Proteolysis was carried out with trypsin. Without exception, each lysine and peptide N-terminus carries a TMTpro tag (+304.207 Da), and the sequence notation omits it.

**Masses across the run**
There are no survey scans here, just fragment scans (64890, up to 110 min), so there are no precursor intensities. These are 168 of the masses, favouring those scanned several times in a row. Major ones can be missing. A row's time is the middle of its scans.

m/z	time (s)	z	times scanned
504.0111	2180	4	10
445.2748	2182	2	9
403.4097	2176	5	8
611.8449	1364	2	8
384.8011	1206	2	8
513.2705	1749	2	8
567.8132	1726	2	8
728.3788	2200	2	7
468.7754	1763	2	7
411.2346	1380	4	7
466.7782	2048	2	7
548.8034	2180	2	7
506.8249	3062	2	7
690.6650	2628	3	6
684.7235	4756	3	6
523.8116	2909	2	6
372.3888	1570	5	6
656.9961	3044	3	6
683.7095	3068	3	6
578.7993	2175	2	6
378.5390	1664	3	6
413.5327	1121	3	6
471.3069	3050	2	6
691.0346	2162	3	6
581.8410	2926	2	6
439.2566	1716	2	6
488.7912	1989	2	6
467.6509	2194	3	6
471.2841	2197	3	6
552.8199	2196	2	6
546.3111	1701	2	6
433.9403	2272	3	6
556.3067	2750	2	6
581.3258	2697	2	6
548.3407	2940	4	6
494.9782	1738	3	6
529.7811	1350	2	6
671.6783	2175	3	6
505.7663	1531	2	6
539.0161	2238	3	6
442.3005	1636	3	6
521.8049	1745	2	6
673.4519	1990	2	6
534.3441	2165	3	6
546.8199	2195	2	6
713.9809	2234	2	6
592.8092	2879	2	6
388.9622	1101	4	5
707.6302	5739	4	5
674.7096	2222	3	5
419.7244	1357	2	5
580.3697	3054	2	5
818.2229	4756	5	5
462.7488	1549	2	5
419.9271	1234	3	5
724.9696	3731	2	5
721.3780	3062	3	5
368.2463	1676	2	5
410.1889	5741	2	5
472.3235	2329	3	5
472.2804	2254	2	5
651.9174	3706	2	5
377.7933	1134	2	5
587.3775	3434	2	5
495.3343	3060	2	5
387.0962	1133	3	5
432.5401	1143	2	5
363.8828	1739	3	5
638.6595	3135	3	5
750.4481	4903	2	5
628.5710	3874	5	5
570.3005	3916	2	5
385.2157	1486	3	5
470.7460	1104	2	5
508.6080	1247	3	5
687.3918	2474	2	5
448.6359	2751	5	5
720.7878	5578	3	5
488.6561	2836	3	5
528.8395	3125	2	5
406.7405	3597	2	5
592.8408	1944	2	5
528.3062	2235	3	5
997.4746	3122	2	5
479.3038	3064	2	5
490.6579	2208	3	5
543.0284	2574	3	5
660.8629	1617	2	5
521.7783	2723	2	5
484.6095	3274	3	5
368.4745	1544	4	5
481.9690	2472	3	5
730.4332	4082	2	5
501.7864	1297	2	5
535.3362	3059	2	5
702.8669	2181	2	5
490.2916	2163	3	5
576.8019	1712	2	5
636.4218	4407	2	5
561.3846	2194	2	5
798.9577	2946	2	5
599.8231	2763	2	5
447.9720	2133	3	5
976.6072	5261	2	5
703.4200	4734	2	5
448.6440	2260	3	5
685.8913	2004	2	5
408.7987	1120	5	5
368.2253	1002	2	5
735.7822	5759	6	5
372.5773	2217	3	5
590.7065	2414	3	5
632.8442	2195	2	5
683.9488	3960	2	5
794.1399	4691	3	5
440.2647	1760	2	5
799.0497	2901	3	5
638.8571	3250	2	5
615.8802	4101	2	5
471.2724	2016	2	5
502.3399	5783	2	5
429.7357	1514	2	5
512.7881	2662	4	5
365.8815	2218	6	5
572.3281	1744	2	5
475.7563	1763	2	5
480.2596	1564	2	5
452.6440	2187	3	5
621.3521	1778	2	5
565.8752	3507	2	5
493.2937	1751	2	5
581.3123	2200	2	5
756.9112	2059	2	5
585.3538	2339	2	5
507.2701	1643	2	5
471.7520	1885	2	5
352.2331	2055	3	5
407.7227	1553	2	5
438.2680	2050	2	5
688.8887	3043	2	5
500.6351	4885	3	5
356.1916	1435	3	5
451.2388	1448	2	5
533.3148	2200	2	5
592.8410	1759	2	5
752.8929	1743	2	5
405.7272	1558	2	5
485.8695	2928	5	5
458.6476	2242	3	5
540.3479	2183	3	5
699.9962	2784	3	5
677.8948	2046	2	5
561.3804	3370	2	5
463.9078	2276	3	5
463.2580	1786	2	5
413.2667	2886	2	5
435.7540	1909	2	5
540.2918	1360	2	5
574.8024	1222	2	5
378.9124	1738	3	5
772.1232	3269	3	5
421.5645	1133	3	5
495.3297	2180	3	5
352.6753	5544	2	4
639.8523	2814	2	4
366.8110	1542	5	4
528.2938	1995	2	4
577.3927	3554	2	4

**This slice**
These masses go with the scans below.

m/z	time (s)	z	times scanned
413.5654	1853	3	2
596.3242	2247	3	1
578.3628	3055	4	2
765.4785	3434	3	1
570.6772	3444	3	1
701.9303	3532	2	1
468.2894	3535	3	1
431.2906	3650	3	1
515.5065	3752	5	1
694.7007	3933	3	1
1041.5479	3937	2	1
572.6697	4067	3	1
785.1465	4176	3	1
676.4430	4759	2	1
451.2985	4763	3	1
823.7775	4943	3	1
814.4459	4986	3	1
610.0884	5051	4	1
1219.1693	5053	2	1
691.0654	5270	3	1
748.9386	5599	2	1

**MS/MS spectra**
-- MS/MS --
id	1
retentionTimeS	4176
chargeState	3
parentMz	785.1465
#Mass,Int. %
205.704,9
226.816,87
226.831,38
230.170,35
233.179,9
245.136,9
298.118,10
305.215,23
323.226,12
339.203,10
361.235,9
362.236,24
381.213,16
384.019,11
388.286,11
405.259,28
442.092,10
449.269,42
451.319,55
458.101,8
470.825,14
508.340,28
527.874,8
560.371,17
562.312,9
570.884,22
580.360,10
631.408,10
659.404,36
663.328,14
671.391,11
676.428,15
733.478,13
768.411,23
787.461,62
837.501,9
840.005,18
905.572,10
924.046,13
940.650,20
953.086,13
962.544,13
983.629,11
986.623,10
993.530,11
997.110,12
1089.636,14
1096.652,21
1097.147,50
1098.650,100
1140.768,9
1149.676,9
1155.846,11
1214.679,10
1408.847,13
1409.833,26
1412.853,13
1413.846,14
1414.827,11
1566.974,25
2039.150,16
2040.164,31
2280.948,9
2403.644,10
Plausible peptides: {"GSPIQPTLDSLKGK": "confident, 99%"}
Peak assignments: cleaved tag 305.215, int(PIQ) 339.203, b1+ 362.236, b2+ 449.269, y1+ 451.319, y3++ 470.825, y2+ 508.340, y5++ 570.884, a4+ 631.408, b4+ 659.404, y7-NH3++ 676.428, b5+ 787.461, y3+ 940.650, y12++ 953.086, b8+ 1098.650, y5+ 1140.768, y9+ 1566.974

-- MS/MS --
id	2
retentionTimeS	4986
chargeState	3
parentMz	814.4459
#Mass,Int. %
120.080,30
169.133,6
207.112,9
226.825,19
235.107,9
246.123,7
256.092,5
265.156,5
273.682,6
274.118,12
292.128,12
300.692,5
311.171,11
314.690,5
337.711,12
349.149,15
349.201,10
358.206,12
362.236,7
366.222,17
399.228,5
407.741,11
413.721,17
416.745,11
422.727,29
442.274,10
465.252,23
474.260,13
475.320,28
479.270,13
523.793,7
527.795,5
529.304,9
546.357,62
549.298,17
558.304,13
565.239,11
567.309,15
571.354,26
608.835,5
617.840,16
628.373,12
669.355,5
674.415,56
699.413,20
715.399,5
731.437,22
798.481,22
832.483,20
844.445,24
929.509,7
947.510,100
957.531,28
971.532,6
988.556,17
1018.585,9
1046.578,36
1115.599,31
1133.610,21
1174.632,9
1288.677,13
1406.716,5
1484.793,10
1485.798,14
Plausible peptides: {"HSVSELPVNWW(+3.99)VQPSVIR": "probable, 90%"}
Peak assignments: b2++ 265.156, int(PVN) 311.171, b3++ 314.690, b4-H2O++ 349.201, b4++ 358.206, b5-H2O++ 413.721, b5++ 422.727, b1+ 442.274, b6++ 479.270, b7++ 527.795, b2+ 529.304, y5+ 571.354, b3+ 628.373, y6+ 699.413, b4+ 715.399, y7+ 798.481, b5+ 844.445, b6+ 957.531, y8-NH3+ 971.532, y8+ 988.556, y9+ 1174.632, y10+ 1288.677, y12+ 1484.793, y12+ iso1 1485.798

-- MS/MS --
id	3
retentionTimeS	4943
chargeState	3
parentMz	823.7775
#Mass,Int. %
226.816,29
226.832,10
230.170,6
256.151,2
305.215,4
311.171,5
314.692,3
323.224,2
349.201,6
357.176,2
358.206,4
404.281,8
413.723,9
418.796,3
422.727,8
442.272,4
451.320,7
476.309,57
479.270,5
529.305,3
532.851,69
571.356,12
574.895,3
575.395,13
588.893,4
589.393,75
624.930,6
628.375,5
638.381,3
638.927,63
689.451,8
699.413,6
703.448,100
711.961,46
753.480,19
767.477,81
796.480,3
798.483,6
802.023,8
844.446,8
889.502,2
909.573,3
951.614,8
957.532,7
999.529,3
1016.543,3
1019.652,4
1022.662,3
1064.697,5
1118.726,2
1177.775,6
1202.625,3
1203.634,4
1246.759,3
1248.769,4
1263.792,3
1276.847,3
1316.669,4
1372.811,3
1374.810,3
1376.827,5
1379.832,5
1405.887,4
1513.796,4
Plausible peptides: {"HSVSELPVNWW(+31.99)VQPSVIR": "possible, 40%"}
Peak assignments: b2-H2O++ 256.151, cleaved tag 305.215, b3++ 314.692, b4-H2O++ 349.201, b4++ 358.206, b5-H2O++ 413.723, b5++ 422.727, b1+ 442.272, b6++ 479.270, b2+ 529.305, y5+ 571.356, b3+ 628.375, y6+ 699.413, y7+ 798.483, b5+ 844.446, b6+ 957.532, y8-NH3+ 999.529, y8+ 1016.543, y9+ 1202.625, y9+ iso1 1203.634, y10+ 1316.669

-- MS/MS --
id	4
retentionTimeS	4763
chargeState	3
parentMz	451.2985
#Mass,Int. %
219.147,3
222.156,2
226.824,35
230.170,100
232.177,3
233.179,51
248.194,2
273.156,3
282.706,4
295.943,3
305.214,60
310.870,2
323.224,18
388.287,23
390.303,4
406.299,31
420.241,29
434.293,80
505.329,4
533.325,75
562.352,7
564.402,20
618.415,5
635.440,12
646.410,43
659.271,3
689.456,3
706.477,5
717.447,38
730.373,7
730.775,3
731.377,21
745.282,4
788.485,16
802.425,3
Plausible peptides: {"DLIAALK": "probable, 95%"}
Peak assignments: y2++ 282.706, cleaved tag 305.214, b1+ 420.241, y1-NH3+ 434.293, a2+ 505.329, b2+ 533.325, y2+ 564.402, a3+ 618.415, y3+ 635.440, b3+ 646.410, y4-NH3+ 689.456, y4+ 706.477, b4+ 717.447, b5+ 788.485

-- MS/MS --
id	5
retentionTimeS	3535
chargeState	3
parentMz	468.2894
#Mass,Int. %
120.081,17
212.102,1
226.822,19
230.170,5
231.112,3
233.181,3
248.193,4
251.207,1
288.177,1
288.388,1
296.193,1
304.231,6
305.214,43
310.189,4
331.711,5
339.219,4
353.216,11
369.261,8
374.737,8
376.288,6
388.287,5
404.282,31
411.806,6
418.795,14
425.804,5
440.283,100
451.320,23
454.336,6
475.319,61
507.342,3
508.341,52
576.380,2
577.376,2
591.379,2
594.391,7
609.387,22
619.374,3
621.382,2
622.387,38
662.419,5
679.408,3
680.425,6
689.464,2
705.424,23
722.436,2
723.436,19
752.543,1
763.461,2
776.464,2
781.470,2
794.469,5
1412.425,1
Plausible peptides: {"VAFTATGK": "confident, 99%"}
Peak assignments: imm F 120.081, y3-H2O++ 296.193, cleaved tag 305.214, y4-H2O++ 331.711, a1+ 376.288, b1+ 404.282, y1+ 451.320, b2+ 475.319, y2+ 508.341, y3-H2O+ 591.379, a3+ 594.391, y3+ 609.387, b3+ 622.387, y4-H2O+ 662.419, y4+ 680.425, b4-H2O+ 705.424, b4+ 723.436, y5-H2O+ 763.461, b5-H2O+ 776.464, y5+ 781.470, b5+ 794.469

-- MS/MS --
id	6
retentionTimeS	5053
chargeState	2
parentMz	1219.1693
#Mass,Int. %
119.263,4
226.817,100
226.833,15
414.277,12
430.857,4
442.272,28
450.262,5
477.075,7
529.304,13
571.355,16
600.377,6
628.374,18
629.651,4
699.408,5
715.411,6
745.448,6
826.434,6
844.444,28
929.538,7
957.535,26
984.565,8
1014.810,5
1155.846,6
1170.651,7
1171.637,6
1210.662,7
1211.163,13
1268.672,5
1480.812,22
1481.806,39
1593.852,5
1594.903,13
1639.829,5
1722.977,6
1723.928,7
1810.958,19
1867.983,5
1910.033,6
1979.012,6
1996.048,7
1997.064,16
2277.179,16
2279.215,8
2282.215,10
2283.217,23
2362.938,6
Relative to scan 2, this peptide measures about 3.99 Da lighter. The peaks in common include scan 2's b1+, b2+, b3+, b4+, b5+, b6+, y5+ and y6+. Shifted by that mass: that scan's y8+ to 984.565, y9+ to 1170.651, y12+ to 1480.812.
Plausible peptides: {"HSVSELPVNWWVQPSVIR": "confident, 99%"}
Peak assignments: a1+ 414.277, b1+ 442.272, b2+ 529.304, y5+ 571.355, a3+ 600.377, b3+ 628.374, y6+ 699.408, b4+ 715.411, b5-H2O+ 826.434, b5+ 844.444, a6+ 929.538, b6+ 957.535, y8+ 984.565, y9+ 1170.651, p-NH3++ 1210.662, p-NH3++ iso1 1211.163, y12+ 1480.812, b11+ 1639.829, y17-NH3+ 1979.012, y17+ 1996.048

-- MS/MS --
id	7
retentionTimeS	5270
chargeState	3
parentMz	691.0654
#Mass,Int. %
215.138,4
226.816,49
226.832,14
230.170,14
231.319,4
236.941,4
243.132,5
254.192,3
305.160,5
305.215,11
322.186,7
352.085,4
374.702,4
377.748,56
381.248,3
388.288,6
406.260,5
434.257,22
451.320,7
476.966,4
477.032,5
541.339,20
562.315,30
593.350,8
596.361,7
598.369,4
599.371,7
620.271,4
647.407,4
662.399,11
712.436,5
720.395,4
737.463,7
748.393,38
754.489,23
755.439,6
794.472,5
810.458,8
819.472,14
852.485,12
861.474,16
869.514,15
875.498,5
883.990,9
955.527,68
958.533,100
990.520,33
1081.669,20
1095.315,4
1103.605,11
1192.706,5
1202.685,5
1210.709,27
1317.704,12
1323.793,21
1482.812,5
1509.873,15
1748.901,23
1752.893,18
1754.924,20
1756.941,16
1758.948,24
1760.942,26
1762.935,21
Plausible peptides: {"EQWLELVDKFR": "confident, 99%"}
Peak assignments: int(LE-CO) 215.138, int(LE) 243.132, y2-NH3+ 305.160, cleaved tag 305.215, y2+ 322.186, y3++ 377.748, a1+ 406.260, b1+ 434.257, y6++ 541.339, b2+ 562.315, int(VDK) 647.407, y8++ 662.399, a3+ 720.395, y3-NH3+ 737.463, b3+ 748.393, y3+ 754.489, y9++ 755.439, int(VDKF) 794.472, y10-H2O++ 810.458, y10++ 819.472, y4-NH3+ 852.485, b4+ 861.474, y4+ 869.514, b9++ 875.498, b5+ 990.520, y6+ 1081.669, b6+ 1103.605, y7-H2O+ 1192.706, y7+ 1210.709, b8+ 1317.704, y8+ 1323.793, y9+ 1509.873

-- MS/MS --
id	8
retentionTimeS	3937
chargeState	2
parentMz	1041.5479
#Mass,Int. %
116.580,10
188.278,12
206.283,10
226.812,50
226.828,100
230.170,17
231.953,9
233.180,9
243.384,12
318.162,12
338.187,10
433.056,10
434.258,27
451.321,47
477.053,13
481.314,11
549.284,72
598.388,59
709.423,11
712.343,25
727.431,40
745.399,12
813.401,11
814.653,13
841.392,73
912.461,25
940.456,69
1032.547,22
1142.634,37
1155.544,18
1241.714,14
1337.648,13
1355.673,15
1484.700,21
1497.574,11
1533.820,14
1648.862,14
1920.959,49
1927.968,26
Plausible peptides: {"EDYEVTGGTVEFK": "confident, 99%"}
Peak assignments: b1+ 434.258, y1+ 451.321, b2+ 549.284, y2+ 598.388, y3-H2O+ 709.423, b3+ 712.343, y3+ 727.431, a4+ 813.401, b4+ 841.392, a5+ 912.461, b5+ 940.456, p-H2O++ 1032.547, y8+ 1142.634, b8+ 1155.544, y9+ 1241.714, b10-H2O+ 1337.648, b10+ 1355.673, b11+ 1484.700, y11+ 1533.820, y12+ 1648.862

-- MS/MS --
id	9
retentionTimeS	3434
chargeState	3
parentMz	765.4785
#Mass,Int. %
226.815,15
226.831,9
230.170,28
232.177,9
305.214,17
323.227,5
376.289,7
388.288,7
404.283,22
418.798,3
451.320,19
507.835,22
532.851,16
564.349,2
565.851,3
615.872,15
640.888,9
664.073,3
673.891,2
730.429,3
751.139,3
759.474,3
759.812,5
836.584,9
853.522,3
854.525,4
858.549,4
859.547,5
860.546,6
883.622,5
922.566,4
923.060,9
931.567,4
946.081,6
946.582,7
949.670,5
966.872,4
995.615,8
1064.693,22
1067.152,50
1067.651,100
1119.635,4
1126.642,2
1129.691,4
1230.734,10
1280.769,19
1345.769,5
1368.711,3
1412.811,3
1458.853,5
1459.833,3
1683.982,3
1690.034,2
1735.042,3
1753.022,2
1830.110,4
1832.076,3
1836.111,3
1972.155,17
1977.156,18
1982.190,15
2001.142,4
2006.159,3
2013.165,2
Plausible peptides: {"VKLDTDMKK": "confident, 99%"}
Peak assignments: cleaved tag 305.214, a1+ 376.289, b1+ 404.283, b2++ 418.798, y1+ 451.320, y3++ 507.835, b4++ 532.851, y5++ 615.872, b6++ 640.888, p-H2O+++ 759.474, p-NH3+++ 759.812, b2+ 836.584, y2+ 883.622, b8++ 922.566, b8++ iso1 923.060, y8++ 946.081, y8++ iso1 946.582, b3+ 949.670, b4+ 1064.693, y4+ 1129.691, y5+ 1230.734, b6+ 1280.769, y6+ 1345.769, y7+ 1458.853

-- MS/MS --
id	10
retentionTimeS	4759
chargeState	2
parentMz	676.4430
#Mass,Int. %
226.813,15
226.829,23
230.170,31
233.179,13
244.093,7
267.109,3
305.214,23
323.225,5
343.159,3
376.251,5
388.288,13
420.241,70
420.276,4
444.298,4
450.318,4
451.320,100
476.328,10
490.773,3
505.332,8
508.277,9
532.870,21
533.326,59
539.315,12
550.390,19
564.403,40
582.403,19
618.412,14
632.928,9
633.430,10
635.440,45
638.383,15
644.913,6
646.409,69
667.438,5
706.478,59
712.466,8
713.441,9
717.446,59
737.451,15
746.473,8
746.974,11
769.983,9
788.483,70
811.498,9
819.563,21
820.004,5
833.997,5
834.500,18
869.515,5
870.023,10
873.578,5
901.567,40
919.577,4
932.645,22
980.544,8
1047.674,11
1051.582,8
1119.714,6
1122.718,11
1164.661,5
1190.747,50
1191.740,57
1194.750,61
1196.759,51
Same neutral mass as scan 4, in a different charge state and at about the same time. Shared peaks include scan 4's b1+, b2+, b3+, b4+, b5+, y2+, y3+ and y4+.
Plausible peptides: {"DLIAALK": "confident, 99%"}
Peak assignments: cleaved tag 305.214, b1+ 420.241, y1+ 451.320, a2+ 505.332, b2+ 533.326, y2+ 564.403, a3+ 618.412, y3+ 635.440, b3+ 646.409, p-H2O++ 667.438, y4+ 706.478, b4+ 717.446, b5+ 788.483, y5+ 819.563, a6+ 873.578, b6+ 901.567, y6+ 932.645

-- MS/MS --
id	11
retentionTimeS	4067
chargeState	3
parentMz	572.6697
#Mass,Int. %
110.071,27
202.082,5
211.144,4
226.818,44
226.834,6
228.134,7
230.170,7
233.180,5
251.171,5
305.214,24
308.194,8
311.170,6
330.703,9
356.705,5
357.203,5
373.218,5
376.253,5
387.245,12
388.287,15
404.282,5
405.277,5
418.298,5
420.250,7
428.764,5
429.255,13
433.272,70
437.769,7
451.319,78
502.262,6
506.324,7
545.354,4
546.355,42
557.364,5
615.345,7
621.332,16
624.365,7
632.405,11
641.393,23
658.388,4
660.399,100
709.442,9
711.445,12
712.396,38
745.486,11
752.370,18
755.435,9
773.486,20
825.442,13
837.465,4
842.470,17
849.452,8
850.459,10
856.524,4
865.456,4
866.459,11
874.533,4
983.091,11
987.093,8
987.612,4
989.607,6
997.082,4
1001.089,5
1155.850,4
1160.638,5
Plausible peptides: {"QLNLTSNW(+3.99)K": "probable, 90%"}
Peak assignments: int(SN) 202.082, int(LN) 228.134, cleaved tag 305.214, a1+ 405.277, b1+ 433.272, y1+ 451.319, b2+ 546.355, y2-NH3+ 624.365, a3+ 632.405, y2+ 641.393, b3+ 660.399, a4+ 745.486, y3+ 755.435, b4+ 773.486, y4-NH3+ 825.442, y4+ 842.470, b5-H2O+ 856.524, b5+ 874.533

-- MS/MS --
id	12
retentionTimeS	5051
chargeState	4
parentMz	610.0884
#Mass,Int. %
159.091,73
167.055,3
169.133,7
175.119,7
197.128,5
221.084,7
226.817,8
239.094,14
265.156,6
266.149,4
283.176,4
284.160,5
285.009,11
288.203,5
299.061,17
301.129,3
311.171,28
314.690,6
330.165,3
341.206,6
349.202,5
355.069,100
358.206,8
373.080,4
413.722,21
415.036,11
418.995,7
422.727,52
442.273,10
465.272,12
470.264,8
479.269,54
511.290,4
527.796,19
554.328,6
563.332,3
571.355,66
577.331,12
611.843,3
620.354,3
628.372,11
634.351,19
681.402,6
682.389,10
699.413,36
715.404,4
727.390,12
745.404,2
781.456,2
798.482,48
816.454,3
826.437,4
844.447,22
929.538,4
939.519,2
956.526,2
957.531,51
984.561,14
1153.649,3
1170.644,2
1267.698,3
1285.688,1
Same neutral mass as scan 6, at another charge and at about the same time. The peaks in common include scan 6's b3+, b4+, b5+, b6+, y5+, y6+, y8+ and y9+.
Plausible peptides: {"HSVSELPVNWWVQPSVIR": "confident, 99%"}
Peak assignments: imm W 159.091, int(PV-CO) 169.133, y1+ 175.119, int(PV) 197.128, b2++ 265.156, int(PSV-H2O) 266.149, int(PSV) 284.160, y2+ 288.203, int(NW) 301.129, int(PVN) 311.171, b3++ 314.690, int(SEL) 330.165, y6-H2O++ 341.206, b4-H2O++ 349.202, b4++ 358.206, b5-H2O++ 413.722, b5++ 422.727, b1+ 442.273, b6-H2O++ 470.264, b6++ 479.269, b2-H2O+ 511.290, b7++ 527.796, y5-NH3+ 554.328, y5+ 571.355, b8++ 577.331, b3+ 628.372, b9++ 634.351, y6-H2O+ 681.402, y6-NH3+ 682.389, y6+ 699.413, b4+ 715.404, b10++ 727.390, y7-NH3+ 781.456, y7+ 798.482, a5+ 816.454, b5-H2O+ 826.437, b5+ 844.447, a6+ 929.538, b6-H2O+ 939.519, b6+ 957.531, y8+ 984.561, b8+ 1153.649, y9+ 1170.644, b9+ 1267.698

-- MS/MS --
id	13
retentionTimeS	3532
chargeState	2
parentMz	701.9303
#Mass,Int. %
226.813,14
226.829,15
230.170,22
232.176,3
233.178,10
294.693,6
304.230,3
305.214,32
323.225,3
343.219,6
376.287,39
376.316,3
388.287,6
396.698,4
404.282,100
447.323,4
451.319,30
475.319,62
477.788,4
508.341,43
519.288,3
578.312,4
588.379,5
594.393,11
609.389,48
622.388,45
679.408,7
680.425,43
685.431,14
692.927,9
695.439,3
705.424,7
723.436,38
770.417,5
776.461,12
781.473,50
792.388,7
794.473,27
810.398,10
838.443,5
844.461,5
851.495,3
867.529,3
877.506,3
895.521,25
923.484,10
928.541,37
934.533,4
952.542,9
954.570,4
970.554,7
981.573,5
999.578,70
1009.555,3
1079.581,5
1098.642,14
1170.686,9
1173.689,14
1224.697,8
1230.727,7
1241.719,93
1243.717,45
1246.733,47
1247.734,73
The same neutral mass as scan 5, at another charge and at about the same time. Shared peaks include scan 5's b3+, b4+, b5+, y1+, y2+, y3+, y4+ and y5+.
Plausible peptides: {"VAFTATGK": "confident, 99%"}
Peak assignments: cleaved tag 305.214, a1+ 376.287, b1+ 404.282, a2+ 447.323, y1+ 451.319, b2+ 475.319, y2+ 508.341, a3+ 594.393, y3+ 609.389, b3+ 622.388, y4+ 680.425, p-H2O++ 692.927, a4+ 695.439, b4-H2O+ 705.424, b4+ 723.436, b5-H2O+ 776.461, y5+ 781.473, b5+ 794.473, a6+ 867.529, b6-H2O+ 877.506, b6+ 895.521, y6+ 928.541, b7-H2O+ 934.533, b7+ 952.542, y7-H2O+ 981.573, y7+ 999.578

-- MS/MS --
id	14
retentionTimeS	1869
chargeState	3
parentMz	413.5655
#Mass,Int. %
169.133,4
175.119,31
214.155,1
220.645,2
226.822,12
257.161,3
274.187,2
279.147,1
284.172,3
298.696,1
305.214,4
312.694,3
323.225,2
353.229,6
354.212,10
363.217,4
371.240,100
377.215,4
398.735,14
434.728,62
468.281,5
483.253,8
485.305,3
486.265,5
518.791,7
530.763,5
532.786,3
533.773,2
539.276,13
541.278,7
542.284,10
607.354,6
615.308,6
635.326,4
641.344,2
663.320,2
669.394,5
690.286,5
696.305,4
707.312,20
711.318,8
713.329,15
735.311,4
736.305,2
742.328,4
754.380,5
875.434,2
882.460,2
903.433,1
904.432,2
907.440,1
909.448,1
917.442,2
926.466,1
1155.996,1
Plausible peptides: {"YREDPVR": "confident, 99%"}
Peak assignments: y1+ 175.119, y2-NH3+ 257.161, y2+ 274.187, cleaved tag 305.214, b2++ 312.694, y3-H2O+ 353.229, y3-NH3+ 354.212, y3+ 371.240, b3++ 377.215, b4++ 434.728, b1+ 468.281, b5++ 483.253, y4+ 486.265, b6++ 532.786, b2-NH3+ 607.354, y5+ 615.308, y6-NH3+ 754.380

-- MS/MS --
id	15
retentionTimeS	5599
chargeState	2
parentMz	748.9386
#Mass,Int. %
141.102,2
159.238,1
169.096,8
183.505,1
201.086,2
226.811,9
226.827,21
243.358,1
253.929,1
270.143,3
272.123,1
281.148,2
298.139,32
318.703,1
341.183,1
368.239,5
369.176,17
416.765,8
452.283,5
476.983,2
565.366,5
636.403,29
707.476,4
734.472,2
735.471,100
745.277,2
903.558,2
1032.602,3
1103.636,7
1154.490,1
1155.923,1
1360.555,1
Plausible peptides: {"FLAVPAEALVY": "confident, 99%"}
Peak assignments: int(PA-CO) 141.102, int(PA) 169.096, int(AE) 201.086, int(AEA) 272.123, y2+ 281.148, int(PAE) 298.139, int(PAEA) 369.176, b1+ 452.283, b2+ 565.366, b3+ 636.403, a4+ 707.476, b4+ 735.471, b6+ 903.558, b7+ 1032.602, b8+ 1103.636

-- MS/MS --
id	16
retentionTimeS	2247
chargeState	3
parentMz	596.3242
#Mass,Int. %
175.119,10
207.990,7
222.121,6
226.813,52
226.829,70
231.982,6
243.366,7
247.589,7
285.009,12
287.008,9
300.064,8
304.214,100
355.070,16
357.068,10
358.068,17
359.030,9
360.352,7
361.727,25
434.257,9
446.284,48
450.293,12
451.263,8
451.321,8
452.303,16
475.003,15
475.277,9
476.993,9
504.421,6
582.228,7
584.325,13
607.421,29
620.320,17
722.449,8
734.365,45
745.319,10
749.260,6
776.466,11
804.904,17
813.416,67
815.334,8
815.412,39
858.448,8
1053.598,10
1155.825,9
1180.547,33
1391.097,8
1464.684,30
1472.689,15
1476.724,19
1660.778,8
Plausible peptides: {"EGENPYAN(+0.98)KR": "confident, 99%"}
Peak assignments: y1+ 175.119, y2++ 304.214, y3++ 361.727, b1+ 434.257, y7++ 584.325, y2+ 607.421, b3+ 620.320, y3+ 722.449, b4+ 734.365, y4-NH3+ 776.466, y6+ 1053.598, b8+ 1180.547

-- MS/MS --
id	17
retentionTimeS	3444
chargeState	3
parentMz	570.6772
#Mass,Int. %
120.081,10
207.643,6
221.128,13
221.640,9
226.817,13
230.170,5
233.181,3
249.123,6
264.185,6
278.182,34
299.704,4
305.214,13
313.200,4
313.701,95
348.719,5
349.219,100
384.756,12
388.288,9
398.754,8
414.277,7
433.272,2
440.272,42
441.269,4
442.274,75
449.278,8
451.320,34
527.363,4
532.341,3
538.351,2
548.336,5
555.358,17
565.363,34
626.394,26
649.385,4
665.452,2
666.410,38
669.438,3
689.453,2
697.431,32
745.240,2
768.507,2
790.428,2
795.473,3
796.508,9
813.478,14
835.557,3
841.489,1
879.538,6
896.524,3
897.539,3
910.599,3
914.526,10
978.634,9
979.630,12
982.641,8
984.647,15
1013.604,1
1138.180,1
Plausible peptides: {"HIAAVTFTNK": "confident, 99%"}
Peak assignments: imm F 120.081, int(TF-CO) 221.128, b1++ 221.640, int(TF) 249.123, b2++ 278.182, cleaved tag 305.214, b3++ 313.701, b4++ 349.219, b5++ 398.754, a1+ 414.277, b6-H2O++ 440.272, b1+ 442.274, b6++ 449.278, y1+ 451.320, a2+ 527.363, y2-NH3+ 548.336, b2+ 555.358, y2+ 565.363, b3+ 626.394, y3-NH3+ 649.385, y3+ 666.410, a4+ 669.438, b4+ 697.431, y4-H2O+ 795.473, y4+ 813.478, b6-H2O+ 879.538, y5-H2O+ 896.524, b6+ 897.539, y5+ 914.526, y6+ 1013.604

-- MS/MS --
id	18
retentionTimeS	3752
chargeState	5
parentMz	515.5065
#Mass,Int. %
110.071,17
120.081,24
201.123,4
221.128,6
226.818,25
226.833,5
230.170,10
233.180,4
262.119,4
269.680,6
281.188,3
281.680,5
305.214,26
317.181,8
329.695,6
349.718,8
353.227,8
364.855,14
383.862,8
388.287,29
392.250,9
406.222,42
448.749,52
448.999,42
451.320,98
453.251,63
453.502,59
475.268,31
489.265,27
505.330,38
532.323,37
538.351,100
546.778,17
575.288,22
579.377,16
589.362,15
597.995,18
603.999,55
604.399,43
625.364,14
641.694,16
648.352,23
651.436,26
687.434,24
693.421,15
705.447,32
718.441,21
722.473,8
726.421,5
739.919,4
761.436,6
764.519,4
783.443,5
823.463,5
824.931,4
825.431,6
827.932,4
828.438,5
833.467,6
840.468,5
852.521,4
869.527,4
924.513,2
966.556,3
Plausible peptides: {"LGGGHGGHN(+0.98)GLKDIISK": "confident, 99%"}
Peak assignments: imm H 110.071, y2++ 269.680, cleaved tag 305.214, b9+++ 364.855, b10+++ 383.862, y1+ 451.320, b8++ 489.265, y2+ 538.351, b9++ 546.778, b10++ 575.288, b4+ 589.362, b13+++ 603.999, b14+++ 641.694, y3+ 651.436, int(N(+0.98)GLK) 718.441, b5+ 726.421, y4+ 764.519, b6+ 783.443, b7+ 840.468

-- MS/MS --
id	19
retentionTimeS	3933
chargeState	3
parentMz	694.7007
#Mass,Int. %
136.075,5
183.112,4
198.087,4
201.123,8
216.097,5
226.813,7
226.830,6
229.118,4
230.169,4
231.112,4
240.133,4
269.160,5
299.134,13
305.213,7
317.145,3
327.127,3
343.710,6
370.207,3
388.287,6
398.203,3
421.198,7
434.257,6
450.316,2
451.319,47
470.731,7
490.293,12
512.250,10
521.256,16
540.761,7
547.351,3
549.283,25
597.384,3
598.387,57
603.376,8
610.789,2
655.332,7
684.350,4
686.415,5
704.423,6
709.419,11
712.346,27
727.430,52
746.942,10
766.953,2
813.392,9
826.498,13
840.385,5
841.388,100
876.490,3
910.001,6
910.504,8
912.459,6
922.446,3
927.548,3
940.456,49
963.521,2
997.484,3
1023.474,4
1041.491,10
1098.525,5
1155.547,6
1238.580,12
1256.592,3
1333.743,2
Same neutral mass as scan 8, at another charge and at about the same time. Shared peaks include that scan's b2+, b3+, b4+, b5+, b8+, y1+, y2+ and y3+.
Plausible peptides: {"EDYEVTGGTVEFK": "confident, 99%"}
Peak assignments: imm Y 136.075, int(VT-H2O) 183.112, int(TGG-H2O) 198.087, int(VT) 201.123, int(TGG) 216.097, int(EV) 229.118, cleaved tag 305.213, int(TGGT) 317.145, b1+ 434.257, y1+ 451.319, b2+ 549.283, y2+ 598.387, a3+ 684.350, y3-H2O+ 709.419, b3+ 712.346, y3+ 727.430, a4+ 813.392, y4+ 826.498, b4+ 841.388, a5+ 912.459, b5-H2O+ 922.446, y5+ 927.548, b5+ 940.456, b7+ 1098.525, b8+ 1155.547, b9-H2O+ 1238.580, b9+ 1256.592

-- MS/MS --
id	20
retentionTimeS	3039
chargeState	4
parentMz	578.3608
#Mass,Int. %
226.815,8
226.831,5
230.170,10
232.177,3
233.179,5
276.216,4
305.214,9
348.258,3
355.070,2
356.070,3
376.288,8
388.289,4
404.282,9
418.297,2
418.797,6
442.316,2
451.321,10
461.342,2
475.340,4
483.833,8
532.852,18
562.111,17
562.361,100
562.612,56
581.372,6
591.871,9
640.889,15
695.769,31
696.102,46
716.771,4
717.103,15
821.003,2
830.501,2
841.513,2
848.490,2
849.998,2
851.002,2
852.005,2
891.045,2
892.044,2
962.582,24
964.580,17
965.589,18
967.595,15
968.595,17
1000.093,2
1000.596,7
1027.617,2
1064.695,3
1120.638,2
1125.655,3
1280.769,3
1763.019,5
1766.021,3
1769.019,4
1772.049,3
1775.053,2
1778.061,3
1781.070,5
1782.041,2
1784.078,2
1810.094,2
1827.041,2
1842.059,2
Compared with scan 9, this peptide measures about 16.00 Da heavier. Shared peaks include scan 9's b1+, b2++, b4+, b4++, b6+, b6++ and y1+.
Plausible peptides: {"VKLDTDM(+15.99)KK": "probable, 90%"}
Peak assignments: cleaved tag 305.214, a1+ 376.288, b1+ 404.282, b2++ 418.797, y2++ 442.316, y1+ 451.321, b3++ 475.340, b4++ 532.852, p-CH4SO++++ 562.361, p-CH4SO++++ iso1 562.612, b6++ 640.889, b4+ 1064.695, b6+ 1280.769

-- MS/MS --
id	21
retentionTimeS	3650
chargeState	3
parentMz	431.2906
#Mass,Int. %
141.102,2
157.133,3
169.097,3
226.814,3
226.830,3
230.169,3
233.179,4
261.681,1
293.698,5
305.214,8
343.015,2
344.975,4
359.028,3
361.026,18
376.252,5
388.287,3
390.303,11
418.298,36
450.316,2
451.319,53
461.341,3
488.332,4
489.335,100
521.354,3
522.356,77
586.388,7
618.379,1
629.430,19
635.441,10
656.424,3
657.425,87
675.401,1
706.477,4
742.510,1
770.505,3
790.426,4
Plausible peptides: {"IAPAIAK": "probable, 90%"}
Peak assignments: int(AP-CO) 141.102, int(AP) 169.097, y2++ 261.681, cleaved tag 305.214, a1+ 390.303, b1+ 418.298, y1+ 451.319, a2+ 461.341, b2+ 489.335, y2+ 522.356, b3+ 586.388, a4+ 629.430, y3+ 635.441, b4+ 657.425, y4+ 706.477, a5+ 742.510, b5+ 770.505

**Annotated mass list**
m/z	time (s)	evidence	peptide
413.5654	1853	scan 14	YREDPVR
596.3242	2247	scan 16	EGENPYAN(+0.98)KR
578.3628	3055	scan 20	VKLDTDM(+15.99)KK
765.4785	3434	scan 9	VKLDTDMKK
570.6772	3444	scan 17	HIAAVTFTNK
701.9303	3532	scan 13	VAFTATGK
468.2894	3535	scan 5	VAFTATGK
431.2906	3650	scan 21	IAPAIAK
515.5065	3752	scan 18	LGGGHGGHN(+0.98)GLKDIISK
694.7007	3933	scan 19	EDYEVTGGTVEFK
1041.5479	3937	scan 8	EDYEVTGGTVEFK
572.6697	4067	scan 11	QLNLTSNW(+3.99)K
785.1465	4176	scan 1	GSPIQPTLDSLKGK
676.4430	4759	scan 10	DLIAALK
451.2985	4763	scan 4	DLIAALK
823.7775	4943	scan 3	HSVSELPVNWW(+31.99)VQPSVIR (only a guess)
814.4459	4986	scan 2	HSVSELPVNWW(+3.99)VQPSVIR
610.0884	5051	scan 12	HSVSELPVNWWVQPSVIR
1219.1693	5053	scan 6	HSVSELPVNWWVQPSVIR
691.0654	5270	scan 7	EQWLELVDKFR
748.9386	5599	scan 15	FLAVPAEALVY